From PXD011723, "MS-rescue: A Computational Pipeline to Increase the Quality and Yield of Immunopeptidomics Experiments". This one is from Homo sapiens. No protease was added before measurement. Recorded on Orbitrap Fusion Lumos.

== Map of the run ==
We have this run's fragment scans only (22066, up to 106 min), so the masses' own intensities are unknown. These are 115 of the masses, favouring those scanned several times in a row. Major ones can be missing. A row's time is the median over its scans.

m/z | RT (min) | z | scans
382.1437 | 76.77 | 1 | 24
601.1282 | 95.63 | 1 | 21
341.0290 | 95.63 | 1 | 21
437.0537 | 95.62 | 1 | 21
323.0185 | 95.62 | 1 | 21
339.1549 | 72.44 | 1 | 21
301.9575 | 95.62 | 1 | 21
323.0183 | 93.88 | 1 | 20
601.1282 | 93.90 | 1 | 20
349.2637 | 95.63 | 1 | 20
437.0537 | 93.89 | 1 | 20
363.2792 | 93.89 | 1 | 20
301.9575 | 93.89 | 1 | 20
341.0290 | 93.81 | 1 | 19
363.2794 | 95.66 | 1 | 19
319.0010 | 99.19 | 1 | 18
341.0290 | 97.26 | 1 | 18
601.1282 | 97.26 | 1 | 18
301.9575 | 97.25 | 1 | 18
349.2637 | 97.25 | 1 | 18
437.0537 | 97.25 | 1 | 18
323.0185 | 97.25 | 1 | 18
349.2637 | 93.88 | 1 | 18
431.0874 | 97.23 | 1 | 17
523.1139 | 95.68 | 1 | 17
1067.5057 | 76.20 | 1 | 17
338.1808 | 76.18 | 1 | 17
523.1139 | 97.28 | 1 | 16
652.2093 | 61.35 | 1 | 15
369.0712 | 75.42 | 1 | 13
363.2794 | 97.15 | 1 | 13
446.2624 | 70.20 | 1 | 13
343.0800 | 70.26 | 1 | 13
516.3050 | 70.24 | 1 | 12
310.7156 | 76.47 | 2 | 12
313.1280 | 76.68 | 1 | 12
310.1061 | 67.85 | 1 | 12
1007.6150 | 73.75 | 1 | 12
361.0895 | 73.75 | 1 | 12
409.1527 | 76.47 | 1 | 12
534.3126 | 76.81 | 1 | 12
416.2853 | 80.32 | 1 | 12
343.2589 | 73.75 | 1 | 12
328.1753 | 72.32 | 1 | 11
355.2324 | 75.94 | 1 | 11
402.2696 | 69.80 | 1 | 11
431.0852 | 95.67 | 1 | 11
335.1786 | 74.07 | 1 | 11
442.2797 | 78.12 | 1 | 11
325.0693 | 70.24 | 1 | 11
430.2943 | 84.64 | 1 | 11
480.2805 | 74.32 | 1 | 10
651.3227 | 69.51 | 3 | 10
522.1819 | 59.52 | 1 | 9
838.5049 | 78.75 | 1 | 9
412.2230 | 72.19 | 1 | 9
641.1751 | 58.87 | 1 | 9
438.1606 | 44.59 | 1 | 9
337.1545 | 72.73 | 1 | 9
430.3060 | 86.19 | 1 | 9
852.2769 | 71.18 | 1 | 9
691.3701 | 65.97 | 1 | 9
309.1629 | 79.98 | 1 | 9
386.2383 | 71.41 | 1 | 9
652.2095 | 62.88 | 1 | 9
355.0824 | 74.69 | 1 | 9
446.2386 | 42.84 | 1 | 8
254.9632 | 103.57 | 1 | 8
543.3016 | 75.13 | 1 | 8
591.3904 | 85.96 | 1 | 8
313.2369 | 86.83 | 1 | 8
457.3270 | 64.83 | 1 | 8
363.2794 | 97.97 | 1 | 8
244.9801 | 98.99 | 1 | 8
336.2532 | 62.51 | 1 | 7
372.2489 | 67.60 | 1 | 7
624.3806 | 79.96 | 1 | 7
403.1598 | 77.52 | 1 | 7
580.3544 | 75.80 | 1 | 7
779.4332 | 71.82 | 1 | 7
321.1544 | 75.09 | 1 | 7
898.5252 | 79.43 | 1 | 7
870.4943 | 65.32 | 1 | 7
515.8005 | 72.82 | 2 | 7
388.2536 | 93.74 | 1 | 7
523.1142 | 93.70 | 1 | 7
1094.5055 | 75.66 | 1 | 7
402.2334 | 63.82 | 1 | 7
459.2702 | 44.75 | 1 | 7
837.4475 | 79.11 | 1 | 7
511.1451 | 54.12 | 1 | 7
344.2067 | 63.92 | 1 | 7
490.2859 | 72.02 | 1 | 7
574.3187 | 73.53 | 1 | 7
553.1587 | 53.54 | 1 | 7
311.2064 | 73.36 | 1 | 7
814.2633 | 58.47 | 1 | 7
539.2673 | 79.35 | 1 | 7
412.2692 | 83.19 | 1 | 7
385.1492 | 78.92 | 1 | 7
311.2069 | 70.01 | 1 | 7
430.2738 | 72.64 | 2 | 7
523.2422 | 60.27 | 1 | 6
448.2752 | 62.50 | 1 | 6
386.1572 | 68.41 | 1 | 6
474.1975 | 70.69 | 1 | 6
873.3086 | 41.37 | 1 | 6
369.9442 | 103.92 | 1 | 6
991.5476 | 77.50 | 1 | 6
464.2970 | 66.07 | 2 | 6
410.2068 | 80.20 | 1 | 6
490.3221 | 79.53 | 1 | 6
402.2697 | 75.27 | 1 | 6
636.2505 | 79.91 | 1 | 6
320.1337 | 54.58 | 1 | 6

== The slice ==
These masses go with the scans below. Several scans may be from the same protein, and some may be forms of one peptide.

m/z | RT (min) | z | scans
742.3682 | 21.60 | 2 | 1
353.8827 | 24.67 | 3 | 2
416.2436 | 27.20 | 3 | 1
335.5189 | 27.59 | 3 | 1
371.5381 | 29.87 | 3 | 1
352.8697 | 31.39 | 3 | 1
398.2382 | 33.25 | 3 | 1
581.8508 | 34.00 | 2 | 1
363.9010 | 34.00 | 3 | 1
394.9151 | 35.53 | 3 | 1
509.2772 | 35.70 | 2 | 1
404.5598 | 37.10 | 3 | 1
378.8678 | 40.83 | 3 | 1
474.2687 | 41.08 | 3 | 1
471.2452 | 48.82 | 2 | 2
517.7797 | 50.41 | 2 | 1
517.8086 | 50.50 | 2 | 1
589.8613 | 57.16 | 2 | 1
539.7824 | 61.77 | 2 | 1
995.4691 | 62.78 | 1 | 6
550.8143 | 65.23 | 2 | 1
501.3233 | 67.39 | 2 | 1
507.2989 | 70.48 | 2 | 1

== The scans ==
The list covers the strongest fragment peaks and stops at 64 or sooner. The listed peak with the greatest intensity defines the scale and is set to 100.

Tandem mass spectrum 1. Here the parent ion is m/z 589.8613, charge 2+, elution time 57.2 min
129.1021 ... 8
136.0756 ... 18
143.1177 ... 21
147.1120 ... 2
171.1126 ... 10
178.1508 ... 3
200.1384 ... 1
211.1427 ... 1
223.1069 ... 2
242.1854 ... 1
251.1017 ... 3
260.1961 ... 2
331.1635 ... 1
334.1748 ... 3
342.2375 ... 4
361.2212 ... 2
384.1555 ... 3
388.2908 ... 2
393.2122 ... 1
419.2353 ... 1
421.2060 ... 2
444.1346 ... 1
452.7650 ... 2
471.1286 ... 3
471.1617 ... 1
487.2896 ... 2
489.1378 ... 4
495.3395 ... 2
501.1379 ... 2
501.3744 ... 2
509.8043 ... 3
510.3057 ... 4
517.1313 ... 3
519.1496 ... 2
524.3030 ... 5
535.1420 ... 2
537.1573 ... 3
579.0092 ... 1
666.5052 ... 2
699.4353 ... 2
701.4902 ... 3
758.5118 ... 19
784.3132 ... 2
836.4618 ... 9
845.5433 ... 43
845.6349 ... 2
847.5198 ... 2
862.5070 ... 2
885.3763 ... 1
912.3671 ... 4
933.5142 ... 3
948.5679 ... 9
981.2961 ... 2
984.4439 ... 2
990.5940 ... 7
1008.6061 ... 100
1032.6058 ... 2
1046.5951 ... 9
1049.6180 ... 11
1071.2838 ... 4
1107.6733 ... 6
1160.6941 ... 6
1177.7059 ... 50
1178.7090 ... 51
Annotated peaks:
* 1008.6061 = y9
* 1178.7090 = p
* 845.5433 = y8
* 143.1177 = a2
* 758.5118 = y7
* 136.0756 = Imm-Y
* 171.1126 = b2
* 129.1021 = y1-H2O
* 990.5940 = y9-H2O
* 1107.6733 = y10
* 701.4902 = y6
* 251.1017 = int(YS)
* 334.1748 = b3
* 501.3744 = y4
* 147.1120 = y1
* 1032.6058 = b10
* 223.1069 = int(YS-CO)
* 388.2908 = y3
* 260.1961 = y2
* 421.2060 = b4
* 393.2122 = a4
* 242.1854 = y2-H2O
Sequence: AVYSGISLKLK [99%]
Protein: Unhealthy ribosome biogenesis protein 2 homolog (URB2, Q14146)
Likely interfering peptide: RPKLPEDPLL (2+), giving y3 342.2375, b4 495.3395, b7 836.4618, b8 933.5142, b9 1046.5951

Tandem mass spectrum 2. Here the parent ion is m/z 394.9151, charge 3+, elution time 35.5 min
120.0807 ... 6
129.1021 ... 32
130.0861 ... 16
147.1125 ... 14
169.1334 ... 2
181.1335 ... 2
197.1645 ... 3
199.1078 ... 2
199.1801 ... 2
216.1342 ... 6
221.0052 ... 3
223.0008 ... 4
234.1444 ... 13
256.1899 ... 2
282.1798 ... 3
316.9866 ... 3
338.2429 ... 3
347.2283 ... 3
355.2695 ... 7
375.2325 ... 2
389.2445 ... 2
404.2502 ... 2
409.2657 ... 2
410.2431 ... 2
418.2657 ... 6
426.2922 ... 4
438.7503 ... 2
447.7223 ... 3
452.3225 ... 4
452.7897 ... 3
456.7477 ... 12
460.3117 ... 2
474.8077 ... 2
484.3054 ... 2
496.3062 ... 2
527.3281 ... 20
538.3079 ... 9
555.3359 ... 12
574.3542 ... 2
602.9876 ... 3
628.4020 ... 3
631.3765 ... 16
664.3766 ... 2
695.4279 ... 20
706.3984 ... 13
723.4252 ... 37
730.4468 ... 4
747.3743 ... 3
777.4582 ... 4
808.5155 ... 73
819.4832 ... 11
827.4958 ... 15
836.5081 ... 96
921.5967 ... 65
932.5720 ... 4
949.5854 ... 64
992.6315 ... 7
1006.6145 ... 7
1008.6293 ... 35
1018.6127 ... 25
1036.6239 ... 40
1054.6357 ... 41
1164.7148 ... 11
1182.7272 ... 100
Annotated peaks:
* 1182.7272 = p
* 836.5081 = b7
* 808.5155 = a7
* 921.5967 = a8
* 949.5854 = b8
* 1036.6239 = b9
* 723.4252 = b6
* 1008.6293 = a9
* 129.1021 = y1-H2O
* 1018.6127 = b9-H2O
* 695.4279 = a6
* 130.0861 = y1-NH3
* 147.1125 = y1
* 234.1444 = y2
* 706.3984 = b6-NH3
* 555.3359 = b4
* 819.4832 = b7-NH3
* 538.3079 = b4-NH3
* 216.1342 = y2-H2O
* 426.2922 = b3
* 932.5720 = b8-NH3
* 628.4020 = y6
* 282.1798 = int(PAL)
* 347.2283 = y3
* 409.2657 = b3-NH3
* 410.2431 = b7-NH3++
* 460.3117 = y4
Sequence: RIREPALLSK [99%]
Protein: Helicase-like transcription factor (HLTF, Q14527)
Likely interfering peptide: KILPVGGIKEK (3+), giving b3 355.2695, y3 404.2502, b4 452.3225, y5 574.3542, y6 631.3765, y7 730.4468, y8 827.4958

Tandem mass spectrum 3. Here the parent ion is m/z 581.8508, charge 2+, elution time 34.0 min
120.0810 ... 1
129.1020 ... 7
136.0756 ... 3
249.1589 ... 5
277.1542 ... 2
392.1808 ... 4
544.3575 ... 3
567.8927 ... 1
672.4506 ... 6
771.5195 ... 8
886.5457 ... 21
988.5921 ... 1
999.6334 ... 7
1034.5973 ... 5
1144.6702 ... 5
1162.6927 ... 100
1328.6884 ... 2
Annotated peaks:
* 1162.6927 = p
* 886.5457 = y7
* 771.5195 = y6
* 129.1020 = y1-H2O
* 999.6334 = y8
* 672.4506 = y5
* 249.1589 = a2
* 392.1808 = b3
* 136.0756 = Imm-Y
* 544.3575 = y4
* 277.1542 = b2
Sequence: YLDVKQRLK [99%]
Protein: ATP-binding cassette sub-family E member 1 (ABCE1, P61221)

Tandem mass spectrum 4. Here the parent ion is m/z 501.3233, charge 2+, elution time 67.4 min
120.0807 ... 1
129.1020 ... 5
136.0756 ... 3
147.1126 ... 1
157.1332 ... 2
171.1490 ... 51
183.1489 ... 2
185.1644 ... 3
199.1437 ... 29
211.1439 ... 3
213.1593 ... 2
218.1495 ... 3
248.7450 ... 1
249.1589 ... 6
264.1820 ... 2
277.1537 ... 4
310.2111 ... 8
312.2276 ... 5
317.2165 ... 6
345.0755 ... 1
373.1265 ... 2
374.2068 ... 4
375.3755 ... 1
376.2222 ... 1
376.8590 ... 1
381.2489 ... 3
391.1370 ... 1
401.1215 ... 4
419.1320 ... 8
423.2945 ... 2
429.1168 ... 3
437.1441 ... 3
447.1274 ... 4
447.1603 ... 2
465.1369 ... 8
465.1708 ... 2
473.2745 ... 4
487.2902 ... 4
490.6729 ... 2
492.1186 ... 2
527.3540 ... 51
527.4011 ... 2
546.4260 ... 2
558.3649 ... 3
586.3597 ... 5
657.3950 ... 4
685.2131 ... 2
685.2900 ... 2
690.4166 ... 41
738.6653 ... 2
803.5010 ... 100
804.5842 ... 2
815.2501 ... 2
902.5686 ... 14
Annotated peaks:
* 803.5010 = y7
* 171.1490 = a2
* 527.3540 = y5
* 690.4166 = y6
* 199.1437 = b2
* 902.5686 = y8
* 310.2111 = int(PLV)
* 317.2165 = y3
* 249.1589 = int(LY-CO)
* 312.2276 = b3
* 129.1020 = y1-H2O
* 487.2902 = int(LYPL)
* 473.2745 = int(VLYP)
* 374.2068 = int(LYP)
* 277.1537 = int(LY)
* 211.1439 = int(PL)
* 185.1644 = int(VL-CO)
* 218.1495 = y2
* 381.2489 = int(PLVA)
* 136.0756 = Imm-Y
* 213.1593 = int(VL)
* 183.1489 = int(PL-CO)
* 264.1820 = y5++
* 376.2222 = int(VLY)
* 147.1126 = y1
Sequence: VVLYPLVAK [99%]
Protein: AH receptor-interacting protein (AIP, O00170)

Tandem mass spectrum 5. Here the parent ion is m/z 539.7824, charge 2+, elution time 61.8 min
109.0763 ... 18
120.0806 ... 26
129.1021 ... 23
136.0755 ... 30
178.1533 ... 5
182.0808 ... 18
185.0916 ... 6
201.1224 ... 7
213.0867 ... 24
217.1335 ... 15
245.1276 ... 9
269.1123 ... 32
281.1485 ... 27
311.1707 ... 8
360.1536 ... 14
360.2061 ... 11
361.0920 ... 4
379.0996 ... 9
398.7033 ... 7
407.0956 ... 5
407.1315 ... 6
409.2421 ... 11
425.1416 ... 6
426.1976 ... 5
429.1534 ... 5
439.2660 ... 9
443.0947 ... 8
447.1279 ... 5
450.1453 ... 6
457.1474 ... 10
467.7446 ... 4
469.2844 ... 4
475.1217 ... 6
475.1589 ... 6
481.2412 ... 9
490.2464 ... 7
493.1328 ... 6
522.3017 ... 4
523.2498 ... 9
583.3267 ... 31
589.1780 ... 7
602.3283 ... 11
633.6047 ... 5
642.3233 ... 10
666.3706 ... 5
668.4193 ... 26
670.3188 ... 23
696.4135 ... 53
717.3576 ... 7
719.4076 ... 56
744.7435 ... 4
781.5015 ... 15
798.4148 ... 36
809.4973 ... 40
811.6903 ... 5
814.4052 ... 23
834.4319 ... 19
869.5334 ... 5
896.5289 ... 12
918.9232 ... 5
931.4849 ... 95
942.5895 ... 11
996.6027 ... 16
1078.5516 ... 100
Annotated peaks:
* 1078.5516 = p
* 931.4849 = y8
* 719.4076 = y6
* 798.4148 = b7
* 136.0755 = Imm-Y
* 281.1485 = y2
* 120.0806 = Imm-F
* 670.3188 = b6
* 834.4319 = y7
* 217.1335 = a2
* 360.1536 = b3
* 409.2421 = y3
* 602.3283 = int(PNVKY)
* 360.2061 = y6++
* 642.3233 = a6
* 523.2498 = int(PDPNV)
* 245.1276 = b2
* 481.2412 = b8++
* 439.2660 = int(PNVK)
* 311.1707 = int(PNV)
* 426.1976 = int(DPNV)
Sequence: FPDPNVKYV [99%]
Protein: Upstream stimulatory factor 1 (USF1, P22415)

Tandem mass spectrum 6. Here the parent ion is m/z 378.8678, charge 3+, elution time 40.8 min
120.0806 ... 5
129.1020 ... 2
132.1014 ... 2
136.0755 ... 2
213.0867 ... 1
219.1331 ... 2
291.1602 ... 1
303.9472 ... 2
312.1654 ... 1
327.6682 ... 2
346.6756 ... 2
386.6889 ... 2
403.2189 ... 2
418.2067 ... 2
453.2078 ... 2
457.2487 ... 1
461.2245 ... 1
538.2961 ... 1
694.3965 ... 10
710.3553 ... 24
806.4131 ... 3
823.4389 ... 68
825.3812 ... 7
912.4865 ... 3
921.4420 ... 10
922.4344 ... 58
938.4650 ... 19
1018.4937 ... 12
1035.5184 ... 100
Annotated peaks:
* 1035.5184 = y8
* 823.4389 = y6
* 938.4650 = y7
* 1018.4937 = y8-NH3
* 694.3965 = y5
* 921.4420 = y7-NH3
* 806.4131 = y6-NH3
* 136.0755 = Imm-Y
* 219.1331 = y2
* 132.1014 = y1
* 403.2189 = y6-H2O++
* 213.0867 = int(PD)
* 538.2961 = y4
* 461.2245 = y7-NH3++
Sequence: VPDERRYSL [99%]
Protein: ER degradation-enhancing alpha-mannosidase-like protein 1 (EDEM1, Q92611)

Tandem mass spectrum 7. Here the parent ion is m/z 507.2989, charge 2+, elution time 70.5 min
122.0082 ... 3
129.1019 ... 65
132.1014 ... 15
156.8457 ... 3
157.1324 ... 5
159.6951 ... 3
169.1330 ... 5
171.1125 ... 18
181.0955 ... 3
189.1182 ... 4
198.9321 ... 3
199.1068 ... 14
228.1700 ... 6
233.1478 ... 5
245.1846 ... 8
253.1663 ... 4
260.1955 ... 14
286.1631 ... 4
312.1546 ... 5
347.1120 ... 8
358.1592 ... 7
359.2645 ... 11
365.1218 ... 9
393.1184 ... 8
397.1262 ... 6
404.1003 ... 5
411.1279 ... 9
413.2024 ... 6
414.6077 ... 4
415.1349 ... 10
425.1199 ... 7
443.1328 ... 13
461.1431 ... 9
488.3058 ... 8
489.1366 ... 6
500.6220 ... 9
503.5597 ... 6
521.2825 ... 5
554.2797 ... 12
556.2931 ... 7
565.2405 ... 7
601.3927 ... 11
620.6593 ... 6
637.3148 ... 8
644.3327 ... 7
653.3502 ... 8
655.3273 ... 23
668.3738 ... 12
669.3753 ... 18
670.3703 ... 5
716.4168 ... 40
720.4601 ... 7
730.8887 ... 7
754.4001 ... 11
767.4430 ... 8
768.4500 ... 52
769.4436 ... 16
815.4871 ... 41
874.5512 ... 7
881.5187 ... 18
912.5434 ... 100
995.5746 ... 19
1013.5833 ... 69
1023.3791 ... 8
Annotated peaks:
* 912.5434 = y8
* 1013.5833 = p
* 815.4871 = y7
* 716.4168 = y6
* 655.3273 = b6
* 171.1125 = a2
* 132.1014 = y1
* 199.1068 = b2
* 260.1955 = y2
* 554.2797 = int(PVDLE)
* 601.3927 = y5
* 754.4001 = b7
* 359.2645 = y3
* 637.3148 = b6-H2O
* 488.3058 = y4
* 653.3502 = int(PVDLEV)
* 358.1592 = int(DLE)
* 413.2024 = b4
* 312.1546 = int(PVD)
* 181.0955 = b2-H2O
Sequence: TPVDLEVKL [99%]
Protein: Sterol regulatory element-binding protein cleavage-activating protein (SCAP, Q12770)

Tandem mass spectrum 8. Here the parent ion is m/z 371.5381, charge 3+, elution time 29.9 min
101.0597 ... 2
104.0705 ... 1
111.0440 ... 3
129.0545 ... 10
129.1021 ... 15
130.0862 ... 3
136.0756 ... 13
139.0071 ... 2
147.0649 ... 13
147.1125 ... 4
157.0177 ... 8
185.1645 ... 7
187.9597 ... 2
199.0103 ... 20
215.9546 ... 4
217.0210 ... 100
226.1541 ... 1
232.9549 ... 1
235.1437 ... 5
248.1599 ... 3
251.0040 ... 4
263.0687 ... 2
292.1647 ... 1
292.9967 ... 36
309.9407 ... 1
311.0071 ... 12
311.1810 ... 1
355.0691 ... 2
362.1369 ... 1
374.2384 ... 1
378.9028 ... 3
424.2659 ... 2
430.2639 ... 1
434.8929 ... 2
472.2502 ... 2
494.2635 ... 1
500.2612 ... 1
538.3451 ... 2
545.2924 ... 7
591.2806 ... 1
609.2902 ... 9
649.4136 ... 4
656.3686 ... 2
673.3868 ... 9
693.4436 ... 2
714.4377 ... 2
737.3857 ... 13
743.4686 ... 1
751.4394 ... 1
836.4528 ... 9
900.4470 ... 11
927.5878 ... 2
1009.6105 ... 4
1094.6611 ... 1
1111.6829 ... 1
Annotated peaks:
* 129.1021 = y1-H2O
* 136.0756 = Imm-Y
* 737.3857 = y6
* 900.4470 = y7
* 609.2902 = y5
* 836.4528 = y7-CH4SO
* 673.3868 = y6-CH4SO
* 185.1645 = a2
* 545.2924 = y5-CH4SO
* 147.1125 = y1
* 130.0862 = y1-NH3
* 248.1599 = y2
* 500.2612 = y8++
* 494.2635 = y4
* 430.2639 = y4-CH4SO
* 591.2806 = y5-H2O
Sequence: IVYKDM[Oxidation]VTK [99%]
Protein: Mitochondrial calcium uniporter regulator 1 (MCUR1, Q96AQ8)

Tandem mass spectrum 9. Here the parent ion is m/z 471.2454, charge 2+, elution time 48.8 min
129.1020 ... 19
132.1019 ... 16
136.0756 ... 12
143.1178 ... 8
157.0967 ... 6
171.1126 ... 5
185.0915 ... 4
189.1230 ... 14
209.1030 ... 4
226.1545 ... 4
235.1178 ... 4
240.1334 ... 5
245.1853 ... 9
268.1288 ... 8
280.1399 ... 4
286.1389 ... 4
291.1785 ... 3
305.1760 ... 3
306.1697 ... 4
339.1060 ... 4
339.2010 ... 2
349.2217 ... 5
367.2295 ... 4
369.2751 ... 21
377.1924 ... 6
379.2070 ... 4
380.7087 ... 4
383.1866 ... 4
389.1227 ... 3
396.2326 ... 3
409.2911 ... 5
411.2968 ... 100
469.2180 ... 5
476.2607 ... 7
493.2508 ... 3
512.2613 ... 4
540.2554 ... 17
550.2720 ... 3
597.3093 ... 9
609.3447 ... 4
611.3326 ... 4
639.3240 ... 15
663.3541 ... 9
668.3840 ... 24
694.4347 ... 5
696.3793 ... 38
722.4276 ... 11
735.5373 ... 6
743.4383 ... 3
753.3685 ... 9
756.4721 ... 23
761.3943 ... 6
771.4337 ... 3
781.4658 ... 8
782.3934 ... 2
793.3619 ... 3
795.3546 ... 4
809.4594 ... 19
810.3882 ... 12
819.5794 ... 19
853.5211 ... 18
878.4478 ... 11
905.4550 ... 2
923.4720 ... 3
Annotated peaks:
* 540.2554 = b5
* 132.1019 = y1
* 639.3240 = b6
* 189.1230 = y2
* 810.3882 = b8
* 136.0756 = Imm-Y
* 753.3685 = b7
* 476.2607 = int(PHAAV)
* 761.3943 = y8-NH3
* 377.1924 = int(PHAA)
* 469.2180 = b4
* 171.1126 = y2-H2O
* 379.2070 = int(HAAV)
* 512.2613 = a5
* 286.1389 = y3-NH3
* 280.1399 = int(HAA)
* 611.3326 = a6
* 793.3619 = b8-NH3
* 782.3934 = a8
Sequence: YPHAAVNGL [99%]
Protein: ER membrane protein complex subunit 9 (EMC9, Q9Y3B6)

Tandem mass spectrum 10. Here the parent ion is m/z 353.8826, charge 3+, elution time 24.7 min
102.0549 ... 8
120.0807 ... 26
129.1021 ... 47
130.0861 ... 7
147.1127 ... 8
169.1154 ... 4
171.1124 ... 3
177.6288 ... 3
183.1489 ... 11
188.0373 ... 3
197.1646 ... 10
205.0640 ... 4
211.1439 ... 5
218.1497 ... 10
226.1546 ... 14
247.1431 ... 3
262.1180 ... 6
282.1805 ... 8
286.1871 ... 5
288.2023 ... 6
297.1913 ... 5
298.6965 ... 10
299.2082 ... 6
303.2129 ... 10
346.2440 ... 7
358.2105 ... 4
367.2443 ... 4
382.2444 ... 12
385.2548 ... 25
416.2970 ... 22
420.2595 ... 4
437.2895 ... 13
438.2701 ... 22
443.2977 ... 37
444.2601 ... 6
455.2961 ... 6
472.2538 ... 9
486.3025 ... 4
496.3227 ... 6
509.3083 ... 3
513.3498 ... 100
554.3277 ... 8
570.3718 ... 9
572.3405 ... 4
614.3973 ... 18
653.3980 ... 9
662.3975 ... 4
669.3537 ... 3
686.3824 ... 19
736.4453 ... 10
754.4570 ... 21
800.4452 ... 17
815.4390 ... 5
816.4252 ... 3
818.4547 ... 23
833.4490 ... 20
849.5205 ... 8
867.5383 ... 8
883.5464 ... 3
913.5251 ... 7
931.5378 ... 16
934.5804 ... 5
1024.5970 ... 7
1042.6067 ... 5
Annotated peaks:
* 513.3498 = y4
* 129.1021 = y1-H2O
* 818.4547 = y7
* 416.2970 = y3
* 754.4570 = y7-CH4SO
* 614.3973 = y5
* 800.4452 = y7-H2O
* 931.5378 = y8
* 382.2444 = b4-CH4SO
* 298.6965 = y5-H2O++
* 303.2129 = y2
* 147.1127 = y1
* 867.5383 = y8-CH4SO
* 282.1805 = b3-NH3
* 130.0861 = y1-NH3
* 913.5251 = b8
* 496.3227 = y4-NH3
* 299.2082 = b3
* 286.1871 = y2-NH3
* 367.2443 = int(PIR)
Sequence: KLGM[Oxidation]TPIRK [99%]
Protein: Structural maintenance of chromosomes flexible hinge domain-containing protein 1 (SMCHD1, A6NHR9)

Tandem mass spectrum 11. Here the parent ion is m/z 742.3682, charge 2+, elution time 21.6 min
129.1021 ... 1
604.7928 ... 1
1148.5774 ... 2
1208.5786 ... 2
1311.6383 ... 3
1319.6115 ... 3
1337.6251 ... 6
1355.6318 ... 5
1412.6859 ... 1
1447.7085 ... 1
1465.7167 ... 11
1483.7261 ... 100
Annotated peaks:
* 1483.7261 = p
* 1337.6251 = b12
* 1319.6115 = b12-H2O
* 1311.6383 = y11
* 1208.5786 = b11
* 1148.5774 = y10
* 604.7928 = b11++
* 129.1021 = y1-H2O
* 1412.6859 = y12
Sequence: ATYSYRHGSGKEK [90%]
Protein: Chromatin accessibility complex protein 1 (CHRAC1, Q9NRG0)

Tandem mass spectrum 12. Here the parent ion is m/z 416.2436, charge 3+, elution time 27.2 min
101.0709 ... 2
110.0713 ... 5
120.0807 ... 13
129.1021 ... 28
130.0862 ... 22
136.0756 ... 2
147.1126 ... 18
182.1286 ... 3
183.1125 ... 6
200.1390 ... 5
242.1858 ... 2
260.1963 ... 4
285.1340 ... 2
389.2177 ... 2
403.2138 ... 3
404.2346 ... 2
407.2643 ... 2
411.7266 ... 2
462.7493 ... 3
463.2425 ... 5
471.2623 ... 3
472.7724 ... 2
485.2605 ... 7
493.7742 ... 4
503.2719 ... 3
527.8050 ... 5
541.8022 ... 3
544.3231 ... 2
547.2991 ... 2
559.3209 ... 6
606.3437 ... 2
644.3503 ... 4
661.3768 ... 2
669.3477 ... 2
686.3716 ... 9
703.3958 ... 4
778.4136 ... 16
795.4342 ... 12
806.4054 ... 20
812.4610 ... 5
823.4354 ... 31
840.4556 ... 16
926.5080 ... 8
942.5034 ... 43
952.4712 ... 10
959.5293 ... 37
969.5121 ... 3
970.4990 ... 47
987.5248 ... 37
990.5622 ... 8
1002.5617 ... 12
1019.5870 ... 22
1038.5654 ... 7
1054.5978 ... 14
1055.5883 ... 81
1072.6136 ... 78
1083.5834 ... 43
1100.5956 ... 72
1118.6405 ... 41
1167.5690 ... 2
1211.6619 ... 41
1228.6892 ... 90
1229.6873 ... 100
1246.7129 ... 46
Annotated peaks:
* 970.4990 = b7-NH3
* 1246.7129 = p
* 1083.5834 = b8-NH3
* 959.5293 = a7
* 987.5248 = b7
* 823.4354 = b6-NH3
* 129.1021 = y1-H2O
* 1019.5870 = y7
* 130.0862 = y1-NH3
* 147.1126 = y1
* 840.4556 = b6
* 120.0807 = Imm-F
* 1002.5617 = y7-NH3
* 686.3716 = b5-NH3
* 485.2605 = b7-H2O++
* 812.4610 = a6
* 110.0713 = Imm-H
* 200.1390 = a2
* 703.3958 = b5
* 260.1963 = y2
* 541.8022 = b8-H2O++
* 969.5121 = b7-H2O
* 101.0709 = a1
* 136.0756 = Imm-Y
* 411.7266 = b6-H2O++
* 544.3231 = y4
* 407.2643 = y3
* 547.2991 = b4
* 242.1858 = y2-H2O
Sequence: QVYRRHFLK [99%]
Protein: Dynamin-like GTPase OPA1, mitochondrial (OPA1, O60313)

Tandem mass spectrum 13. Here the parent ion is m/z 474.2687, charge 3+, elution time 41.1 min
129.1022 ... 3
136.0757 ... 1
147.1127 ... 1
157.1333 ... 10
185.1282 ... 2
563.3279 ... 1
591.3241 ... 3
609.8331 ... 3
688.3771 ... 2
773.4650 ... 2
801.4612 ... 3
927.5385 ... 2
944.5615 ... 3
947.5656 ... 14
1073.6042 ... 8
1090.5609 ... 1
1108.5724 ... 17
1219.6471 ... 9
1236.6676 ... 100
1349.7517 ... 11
Annotated peaks:
* 1236.6676 = y10
* 1349.7517 = y11
* 157.1333 = a2
* 1219.6471 = y10-NH3
* 1073.6042 = y9
* 129.1022 = y1-H2O
* 944.5615 = y8
* 609.8331 = y10-H2O++
* 927.5385 = y8-NH3
* 185.1282 = b2
* 136.0757 = Imm-Y
* 147.1127 = y1
Sequence: AIYETVRDRVAK [90%]
Protein: Mitochondrial dicarboxylate carrier (SLC25A10, Q9UBX3)

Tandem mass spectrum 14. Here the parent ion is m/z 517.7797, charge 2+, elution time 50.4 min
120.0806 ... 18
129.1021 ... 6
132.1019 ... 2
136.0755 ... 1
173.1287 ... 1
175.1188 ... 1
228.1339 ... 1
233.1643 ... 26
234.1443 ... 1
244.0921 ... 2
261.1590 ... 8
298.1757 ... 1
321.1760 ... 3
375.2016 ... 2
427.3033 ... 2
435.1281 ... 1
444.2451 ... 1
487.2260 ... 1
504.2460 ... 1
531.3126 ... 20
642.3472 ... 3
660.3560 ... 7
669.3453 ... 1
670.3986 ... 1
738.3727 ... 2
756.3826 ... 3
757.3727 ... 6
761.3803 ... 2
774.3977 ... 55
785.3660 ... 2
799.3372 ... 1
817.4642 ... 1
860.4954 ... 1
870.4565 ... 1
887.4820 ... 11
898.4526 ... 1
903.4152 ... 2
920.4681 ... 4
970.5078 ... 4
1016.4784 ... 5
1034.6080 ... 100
Annotated peaks:
* 774.3977 = y7
* 233.1643 = a2
* 531.3126 = y5
* 120.0806 = Imm-F
* 887.4820 = y8
* 261.1590 = b2
* 660.3560 = y6
* 129.1021 = y1-H2O
* 757.3727 = y7-NH3
* 321.1760 = y3
* 756.3826 = y7-H2O
* 642.3472 = y6-H2O
* 375.2016 = b3
* 244.0921 = int(NE)
* 870.4565 = y8-NH3
* 298.1757 = int(PLS)
* 504.2460 = b4
* 234.1443 = y2
* 228.1339 = int(LN)
* 444.2451 = y8++
Sequence: FLNEPLSSK [99%]
Protein: Outer kinetochore KNL1 complex subunit KNL1 (KNL1, Q8NG31)

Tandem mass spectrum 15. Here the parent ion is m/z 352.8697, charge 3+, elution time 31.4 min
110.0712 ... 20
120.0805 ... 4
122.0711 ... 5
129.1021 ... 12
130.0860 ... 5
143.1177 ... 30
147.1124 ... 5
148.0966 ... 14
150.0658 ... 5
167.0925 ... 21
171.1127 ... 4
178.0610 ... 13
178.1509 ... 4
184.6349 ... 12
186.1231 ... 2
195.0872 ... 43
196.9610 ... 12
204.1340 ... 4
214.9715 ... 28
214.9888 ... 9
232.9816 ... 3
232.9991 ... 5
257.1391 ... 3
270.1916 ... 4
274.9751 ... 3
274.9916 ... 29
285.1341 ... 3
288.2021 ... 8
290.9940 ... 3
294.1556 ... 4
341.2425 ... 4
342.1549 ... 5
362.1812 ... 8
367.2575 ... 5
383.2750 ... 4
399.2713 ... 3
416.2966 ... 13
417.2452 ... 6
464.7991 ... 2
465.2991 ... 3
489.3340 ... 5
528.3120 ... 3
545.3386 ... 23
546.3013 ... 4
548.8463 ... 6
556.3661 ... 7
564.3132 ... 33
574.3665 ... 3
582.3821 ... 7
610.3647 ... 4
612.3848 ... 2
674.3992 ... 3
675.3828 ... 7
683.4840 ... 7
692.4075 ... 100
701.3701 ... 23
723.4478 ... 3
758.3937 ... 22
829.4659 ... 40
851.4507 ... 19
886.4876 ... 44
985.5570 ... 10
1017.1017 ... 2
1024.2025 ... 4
Annotated peaks:
* 692.4075 = y5
* 886.4876 = y7
* 195.0872 = int(GH)
* 829.4659 = y6
* 143.1177 = a2
* 545.3386 = y4
* 167.0925 = int(GH-CO)
* 110.0712 = Imm-H
* 416.2966 = y3
* 129.1021 = y1-H2O
* 985.5570 = y8
* 675.3828 = y5-NH3
* 130.0860 = y1-NH3
* 342.1549 = int(GHF)
* 147.1124 = y1
* 294.1556 = int(VGH)
* 120.0805 = Imm-F
* 546.3013 = int(FELR)
* 171.1127 = b2
* 270.1916 = int(LR)
* 674.3992 = y5-H2O
* 285.1341 = int(HF)
* 528.3120 = y4-NH3
* 257.1391 = int(HF-CO)
* 399.2713 = y3-NH3
Sequence: AVGHFELRK [99%]
Protein: Ankyrin repeat and SOCS box protein 8 (ASB8, Q9H765)

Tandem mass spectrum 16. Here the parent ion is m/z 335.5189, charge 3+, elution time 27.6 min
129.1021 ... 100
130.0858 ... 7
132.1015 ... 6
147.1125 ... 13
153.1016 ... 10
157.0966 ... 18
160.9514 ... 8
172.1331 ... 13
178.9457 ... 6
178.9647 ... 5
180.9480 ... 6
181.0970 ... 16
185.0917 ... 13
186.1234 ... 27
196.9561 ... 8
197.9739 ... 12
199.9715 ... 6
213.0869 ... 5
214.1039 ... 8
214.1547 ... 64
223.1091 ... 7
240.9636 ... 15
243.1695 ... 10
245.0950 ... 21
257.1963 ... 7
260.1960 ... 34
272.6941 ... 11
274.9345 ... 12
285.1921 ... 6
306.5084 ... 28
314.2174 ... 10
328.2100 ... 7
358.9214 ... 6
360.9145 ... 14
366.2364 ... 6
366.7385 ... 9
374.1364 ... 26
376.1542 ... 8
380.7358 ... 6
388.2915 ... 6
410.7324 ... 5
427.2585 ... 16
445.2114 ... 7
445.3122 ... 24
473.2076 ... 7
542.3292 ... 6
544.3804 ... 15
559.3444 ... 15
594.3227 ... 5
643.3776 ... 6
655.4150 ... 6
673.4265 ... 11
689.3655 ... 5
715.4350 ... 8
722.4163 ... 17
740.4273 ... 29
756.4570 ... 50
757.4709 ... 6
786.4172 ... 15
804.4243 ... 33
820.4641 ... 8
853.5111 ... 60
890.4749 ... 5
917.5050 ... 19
Annotated peaks:
* 853.5111 = y8-CH4SO
* 756.4570 = y7-CH4SO
* 260.1960 = y2
* 306.5084 = y8+++
* 445.3122 = y4
* 917.5050 = y8
* 157.0966 = a2
* 544.3804 = y5
* 185.0917 = b2
* 673.4265 = y6
* 272.6941 = y5++
* 243.1695 = y2-NH3
* 820.4641 = y7
* 328.2100 = y6-H2O++
* 132.1015 = y1
* 655.4150 = y6-H2O
* 388.2915 = y3
* 410.7324 = y7++
Sequence: SPM[Oxidation]EVGKKL [99%]
Protein: Rap guanine nucleotide exchange factor 2 (RAPGEF2, Q9Y4G8)

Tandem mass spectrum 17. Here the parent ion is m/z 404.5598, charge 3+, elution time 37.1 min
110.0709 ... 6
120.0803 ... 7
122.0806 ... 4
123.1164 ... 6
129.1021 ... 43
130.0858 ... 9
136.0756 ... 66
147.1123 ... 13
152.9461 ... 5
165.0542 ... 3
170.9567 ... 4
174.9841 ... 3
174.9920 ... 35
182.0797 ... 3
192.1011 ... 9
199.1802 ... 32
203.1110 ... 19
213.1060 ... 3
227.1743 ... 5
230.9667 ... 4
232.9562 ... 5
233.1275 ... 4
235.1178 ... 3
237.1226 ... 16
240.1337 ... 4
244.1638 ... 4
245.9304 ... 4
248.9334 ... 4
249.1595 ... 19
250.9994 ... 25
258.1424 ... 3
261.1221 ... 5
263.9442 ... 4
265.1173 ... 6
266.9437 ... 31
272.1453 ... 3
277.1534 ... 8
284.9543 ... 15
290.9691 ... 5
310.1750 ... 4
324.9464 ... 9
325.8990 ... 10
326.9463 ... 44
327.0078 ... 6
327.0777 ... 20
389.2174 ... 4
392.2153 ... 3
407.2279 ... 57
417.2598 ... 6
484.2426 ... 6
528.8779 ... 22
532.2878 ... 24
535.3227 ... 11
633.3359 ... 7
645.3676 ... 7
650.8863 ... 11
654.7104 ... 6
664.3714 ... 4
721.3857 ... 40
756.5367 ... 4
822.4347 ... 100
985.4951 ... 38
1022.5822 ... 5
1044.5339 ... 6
Annotated peaks:
* 822.4347 = y7
* 136.0756 = Imm-Y
* 407.2279 = y3
* 129.1021 = y1-H2O
* 721.3857 = y6
* 985.4951 = y8
* 199.1802 = a2
* 249.1595 = int(IY-CO)
* 237.1226 = int(YT-CO)
* 147.1123 = y1
* 535.3227 = y4
* 130.0858 = y1-NH3
* 277.1534 = int(IY)
* 265.1173 = int(YT)
* 484.2426 = y8-H2O++
* 227.1743 = b2
* 261.1221 = int(PY)
* 240.1337 = int(EK-H2O)
* 310.1750 = y2
* 233.1275 = int(PY-CO)
* 389.2174 = y3-H2O
* 258.1424 = int(EK)
Sequence: IIYTGEKPYK [99%]
Protein: Zinc finger protein 92 (ZNF92, Q03936)

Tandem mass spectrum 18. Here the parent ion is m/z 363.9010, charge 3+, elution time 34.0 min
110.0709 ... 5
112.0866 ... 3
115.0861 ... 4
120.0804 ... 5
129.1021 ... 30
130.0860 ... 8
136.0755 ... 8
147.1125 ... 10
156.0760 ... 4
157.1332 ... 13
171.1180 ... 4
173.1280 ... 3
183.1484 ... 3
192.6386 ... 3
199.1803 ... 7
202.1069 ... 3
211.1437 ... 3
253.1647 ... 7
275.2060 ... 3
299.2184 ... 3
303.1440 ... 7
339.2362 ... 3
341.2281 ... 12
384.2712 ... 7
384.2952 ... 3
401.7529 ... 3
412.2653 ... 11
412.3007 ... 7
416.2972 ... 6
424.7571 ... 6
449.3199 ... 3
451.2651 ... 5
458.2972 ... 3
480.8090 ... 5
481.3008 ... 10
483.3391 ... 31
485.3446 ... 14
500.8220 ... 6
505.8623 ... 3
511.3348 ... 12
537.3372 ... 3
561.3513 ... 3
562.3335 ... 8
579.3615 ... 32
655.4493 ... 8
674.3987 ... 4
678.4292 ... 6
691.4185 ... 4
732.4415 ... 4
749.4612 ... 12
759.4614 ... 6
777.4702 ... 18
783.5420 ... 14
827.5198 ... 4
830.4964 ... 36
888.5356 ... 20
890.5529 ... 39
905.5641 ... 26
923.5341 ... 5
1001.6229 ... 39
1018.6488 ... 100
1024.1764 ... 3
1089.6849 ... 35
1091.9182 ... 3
Annotated peaks:
* 1018.6488 = y8
* 1001.6229 = y8-NH3
* 830.4964 = b7
* 1089.6849 = p
* 579.3615 = y4
* 483.3391 = a5
* 129.1021 = y1-H2O
* 905.5641 = y7
* 888.5356 = y7-NH3
* 157.1332 = a2
* 749.4612 = y6
* 511.3348 = b5
* 341.2281 = b3
* 412.2653 = b4
* 147.1125 = y1
* 130.0860 = y1-NH3
* 562.3335 = y4-NH3
* 136.0755 = Imm-Y
* 384.2712 = a4
* 416.2972 = y3
* 678.4292 = y5
* 171.1180 = b3++
* 674.3987 = b6
* 732.4415 = y6-NH3
* 561.3513 = y4-H2O
* 112.0866 = Imm-R-NH3
Sequence: ALRAVYRLK [99%]
Protein: Threonylcarbamoyl-AMP synthase (YRDC, Q86U90)

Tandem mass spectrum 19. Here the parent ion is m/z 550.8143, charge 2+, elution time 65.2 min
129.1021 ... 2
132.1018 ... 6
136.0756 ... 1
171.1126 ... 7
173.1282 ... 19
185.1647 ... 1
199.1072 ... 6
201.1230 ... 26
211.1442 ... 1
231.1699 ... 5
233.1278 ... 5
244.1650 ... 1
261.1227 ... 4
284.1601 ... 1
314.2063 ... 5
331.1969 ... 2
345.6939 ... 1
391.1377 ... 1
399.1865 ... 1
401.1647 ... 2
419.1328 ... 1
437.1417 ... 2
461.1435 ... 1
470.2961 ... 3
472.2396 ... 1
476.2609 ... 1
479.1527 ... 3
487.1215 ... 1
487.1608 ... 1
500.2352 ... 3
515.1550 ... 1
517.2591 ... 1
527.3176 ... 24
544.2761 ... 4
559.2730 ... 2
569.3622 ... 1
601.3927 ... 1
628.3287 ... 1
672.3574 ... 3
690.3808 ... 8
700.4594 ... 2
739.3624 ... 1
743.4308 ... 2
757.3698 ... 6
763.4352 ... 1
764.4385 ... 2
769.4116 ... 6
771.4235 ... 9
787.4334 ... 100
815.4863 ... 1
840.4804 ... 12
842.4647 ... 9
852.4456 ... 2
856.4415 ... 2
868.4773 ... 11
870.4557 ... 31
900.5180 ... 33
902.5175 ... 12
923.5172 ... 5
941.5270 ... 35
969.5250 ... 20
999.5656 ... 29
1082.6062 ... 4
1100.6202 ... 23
Annotated peaks:
* 941.5270 = a9
* 870.4557 = b8
* 999.5656 = y9
* 1100.6202 = p
* 969.5250 = b9
* 902.5175 = y8
* 842.4647 = a8
* 171.1126 = a2
* 132.1018 = y1
* 757.3698 = b7
* 199.1072 = b2
* 231.1699 = y2
* 500.2352 = b5
* 470.2961 = int(VKEL)
* 852.4456 = b8-H2O
* 401.1647 = b4
* 700.4594 = y6
* 815.4863 = y7
* 472.2396 = a5
* 628.3287 = b6
* 476.2609 = b9-H2O++
* 739.3624 = b7-H2O
* 399.1865 = int(PSDV)
* 601.3927 = y5
Sequence: TPSDVKELVL [99%]
Protein: Acidic leucine-rich nuclear phosphoprotein 32 family member A (ANP32A, P39687)

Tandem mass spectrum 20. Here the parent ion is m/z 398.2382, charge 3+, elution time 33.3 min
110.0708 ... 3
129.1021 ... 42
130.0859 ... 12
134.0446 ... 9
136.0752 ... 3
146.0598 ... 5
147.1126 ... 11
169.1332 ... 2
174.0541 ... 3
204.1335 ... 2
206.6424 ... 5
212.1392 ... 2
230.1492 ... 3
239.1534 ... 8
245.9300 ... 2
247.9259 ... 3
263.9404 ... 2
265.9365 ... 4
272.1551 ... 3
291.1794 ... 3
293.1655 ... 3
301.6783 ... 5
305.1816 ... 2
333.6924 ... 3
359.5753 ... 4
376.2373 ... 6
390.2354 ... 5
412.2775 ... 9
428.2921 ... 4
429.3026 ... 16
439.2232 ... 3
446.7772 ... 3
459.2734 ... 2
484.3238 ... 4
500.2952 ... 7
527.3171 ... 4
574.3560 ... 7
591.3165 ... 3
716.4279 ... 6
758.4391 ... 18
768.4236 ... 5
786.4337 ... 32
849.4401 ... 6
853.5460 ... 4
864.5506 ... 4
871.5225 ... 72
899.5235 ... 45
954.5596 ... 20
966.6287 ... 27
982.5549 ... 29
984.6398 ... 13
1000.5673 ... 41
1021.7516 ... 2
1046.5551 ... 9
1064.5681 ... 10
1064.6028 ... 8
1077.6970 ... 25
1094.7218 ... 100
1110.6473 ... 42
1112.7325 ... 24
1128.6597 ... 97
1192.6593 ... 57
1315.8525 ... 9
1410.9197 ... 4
Annotated peaks: none
Sequence: none found

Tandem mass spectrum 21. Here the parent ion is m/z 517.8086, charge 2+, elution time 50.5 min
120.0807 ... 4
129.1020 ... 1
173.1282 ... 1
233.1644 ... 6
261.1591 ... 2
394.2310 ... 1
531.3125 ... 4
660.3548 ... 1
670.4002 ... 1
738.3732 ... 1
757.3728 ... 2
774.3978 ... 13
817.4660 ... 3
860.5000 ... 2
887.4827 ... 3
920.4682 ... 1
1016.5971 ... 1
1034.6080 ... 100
Annotated peaks:
* 1034.6080 = p
* 120.0807 = Imm-F
* 817.4660 = y7-NH3
* 860.5000 = b8
* 670.4002 = y6-NH3
* 173.1282 = a2
Sequence: SLFSGRLVR [60%]
Protein: Lon protease homolog 2, peroxisomal (LONP2, Q86WA8), if the peptide is right
Likely interfering peptide: FLNEPLSSK (2+), giving b2 261.1591, y5 531.3125, y6 660.3548, y7 774.3978, y8 887.4827

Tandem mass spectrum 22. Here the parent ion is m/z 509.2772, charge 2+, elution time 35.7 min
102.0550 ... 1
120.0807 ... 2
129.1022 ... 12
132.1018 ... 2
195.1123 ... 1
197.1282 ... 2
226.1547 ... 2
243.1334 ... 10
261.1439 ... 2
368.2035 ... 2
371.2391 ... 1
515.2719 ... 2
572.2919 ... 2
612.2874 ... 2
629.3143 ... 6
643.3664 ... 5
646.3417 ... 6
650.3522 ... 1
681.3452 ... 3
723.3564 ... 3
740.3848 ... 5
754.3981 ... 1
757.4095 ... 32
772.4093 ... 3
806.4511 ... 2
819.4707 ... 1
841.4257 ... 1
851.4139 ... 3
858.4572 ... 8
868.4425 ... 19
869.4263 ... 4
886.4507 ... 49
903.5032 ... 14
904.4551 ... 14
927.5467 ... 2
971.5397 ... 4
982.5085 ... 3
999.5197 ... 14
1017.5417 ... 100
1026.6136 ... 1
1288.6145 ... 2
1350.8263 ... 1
Annotated peaks:
* 1017.5417 = p
* 886.4507 = b8
* 757.4095 = b7
* 868.4425 = b8-H2O
* 903.5032 = y8
* 243.1334 = y2-H2O
* 858.4572 = a8
* 629.3143 = b6
* 643.3664 = int(PRFGGK)
* 740.3848 = b7-NH3
* 869.4263 = b8-NH3
* 612.2874 = b6-NH3
* 368.2035 = b3
* 806.4511 = y7
* 132.1018 = y1
* 572.2919 = b5
* 120.0807 = Imm-F
* 515.2719 = b4
* 261.1439 = y2
* 650.3522 = y6
* 102.0550 = Imm-E
Sequence: NPRFGGKEL [99%]
Protein: DNA replication licensing factor MCM6 (MCM6, Q14566)

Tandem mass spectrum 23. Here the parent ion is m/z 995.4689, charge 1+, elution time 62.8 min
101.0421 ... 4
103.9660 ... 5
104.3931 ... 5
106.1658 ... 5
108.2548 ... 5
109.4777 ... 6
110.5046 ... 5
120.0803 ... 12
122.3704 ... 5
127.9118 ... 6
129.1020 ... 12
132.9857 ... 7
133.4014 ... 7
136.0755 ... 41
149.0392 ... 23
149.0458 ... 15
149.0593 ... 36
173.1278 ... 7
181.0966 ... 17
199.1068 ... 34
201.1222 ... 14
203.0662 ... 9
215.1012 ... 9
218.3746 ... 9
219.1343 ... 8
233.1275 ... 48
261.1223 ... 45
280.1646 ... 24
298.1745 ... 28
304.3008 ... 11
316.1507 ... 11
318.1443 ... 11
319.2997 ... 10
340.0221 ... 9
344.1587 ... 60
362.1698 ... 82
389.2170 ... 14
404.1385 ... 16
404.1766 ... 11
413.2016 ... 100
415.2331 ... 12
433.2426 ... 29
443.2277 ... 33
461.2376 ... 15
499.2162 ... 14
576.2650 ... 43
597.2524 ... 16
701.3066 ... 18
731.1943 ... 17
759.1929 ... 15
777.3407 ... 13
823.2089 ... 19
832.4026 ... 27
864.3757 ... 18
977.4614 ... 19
Annotated peaks:
* 413.2016 = int(PTVD)
* 362.1698 = b3
* 233.1275 = a2
* 261.1223 = b2
* 576.2650 = b5
* 136.0755 = Imm-Y
* 443.2277 = b4-H2O
* 433.2426 = a4
* 298.1745 = int(PTV)
* 832.4026 = y8
* 280.1646 = int(PTV-H2O)
* 977.4614 = p-H2O
* 864.3757 = b8
* 404.1385 = int(DSNS)
* 461.2376 = b4
* 201.1222 = y2-H2O
* 777.3407 = b7
* 316.1507 = int(TVD)
* 219.1343 = y2
Sequence: YPTVDSNSL [99%]
Protein: Serine/arginine repetitive matrix protein 2 (SRRM2, Q9UQ35)

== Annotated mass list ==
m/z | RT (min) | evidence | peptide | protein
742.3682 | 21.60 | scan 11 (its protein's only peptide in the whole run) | ATYSYRHGSGKEK | CHRAC1 (rests on one peptide)
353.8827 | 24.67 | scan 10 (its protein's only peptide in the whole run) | KLGM[Oxidation]TPIRK | SMCHD1 (rests on one peptide)
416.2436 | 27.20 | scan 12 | QVYRRHFLK | OPA1
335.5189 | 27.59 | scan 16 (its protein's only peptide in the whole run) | SPM[Oxidation]EVGKKL | RAPGEF2 (rests on one peptide)
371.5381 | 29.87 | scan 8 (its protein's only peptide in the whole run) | IVYKDM[Oxidation]VTK | MCUR1 (rests on one peptide)
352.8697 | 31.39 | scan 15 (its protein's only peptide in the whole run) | AVGHFELRK | ASB8 (rests on one peptide)
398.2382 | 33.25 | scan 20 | unknown | -
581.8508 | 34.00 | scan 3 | YLDVKQRLK | ABCE1
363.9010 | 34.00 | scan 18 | ALRAVYRLK | YRDC
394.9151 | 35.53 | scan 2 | RIREPALLSK | HLTF
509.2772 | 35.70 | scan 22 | NPRFGGKEL | MCM6
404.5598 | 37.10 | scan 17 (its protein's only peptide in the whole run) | IIYTGEKPYK | ZNF92 (rests on one peptide)
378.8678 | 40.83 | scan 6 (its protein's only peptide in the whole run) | VPDERRYSL | EDEM1 (rests on one peptide)
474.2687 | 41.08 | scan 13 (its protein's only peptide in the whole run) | AIYETVRDRVAK | SLC25A10 (rests on one peptide)
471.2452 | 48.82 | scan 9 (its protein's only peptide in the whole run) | YPHAAVNGL | EMC9 (rests on one peptide)
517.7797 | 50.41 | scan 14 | FLNEPLSSK | KNL1
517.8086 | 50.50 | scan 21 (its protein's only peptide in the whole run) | SLFSGRLVR (uncertain) | LONP2, if the peptide is right (rests on one peptide)
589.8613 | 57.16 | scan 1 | AVYSGISLKLK | URB2
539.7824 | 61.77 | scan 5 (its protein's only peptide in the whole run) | FPDPNVKYV | USF1 (rests on one peptide)
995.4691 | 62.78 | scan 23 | YPTVDSNSL | SRRM2
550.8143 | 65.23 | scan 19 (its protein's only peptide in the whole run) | TPSDVKELVL | ANP32A (rests on one peptide)
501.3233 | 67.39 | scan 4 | VVLYPLVAK | AIP
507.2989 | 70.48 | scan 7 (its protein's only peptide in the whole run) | TPVDLEVKL | SCAP (rests on one peptide)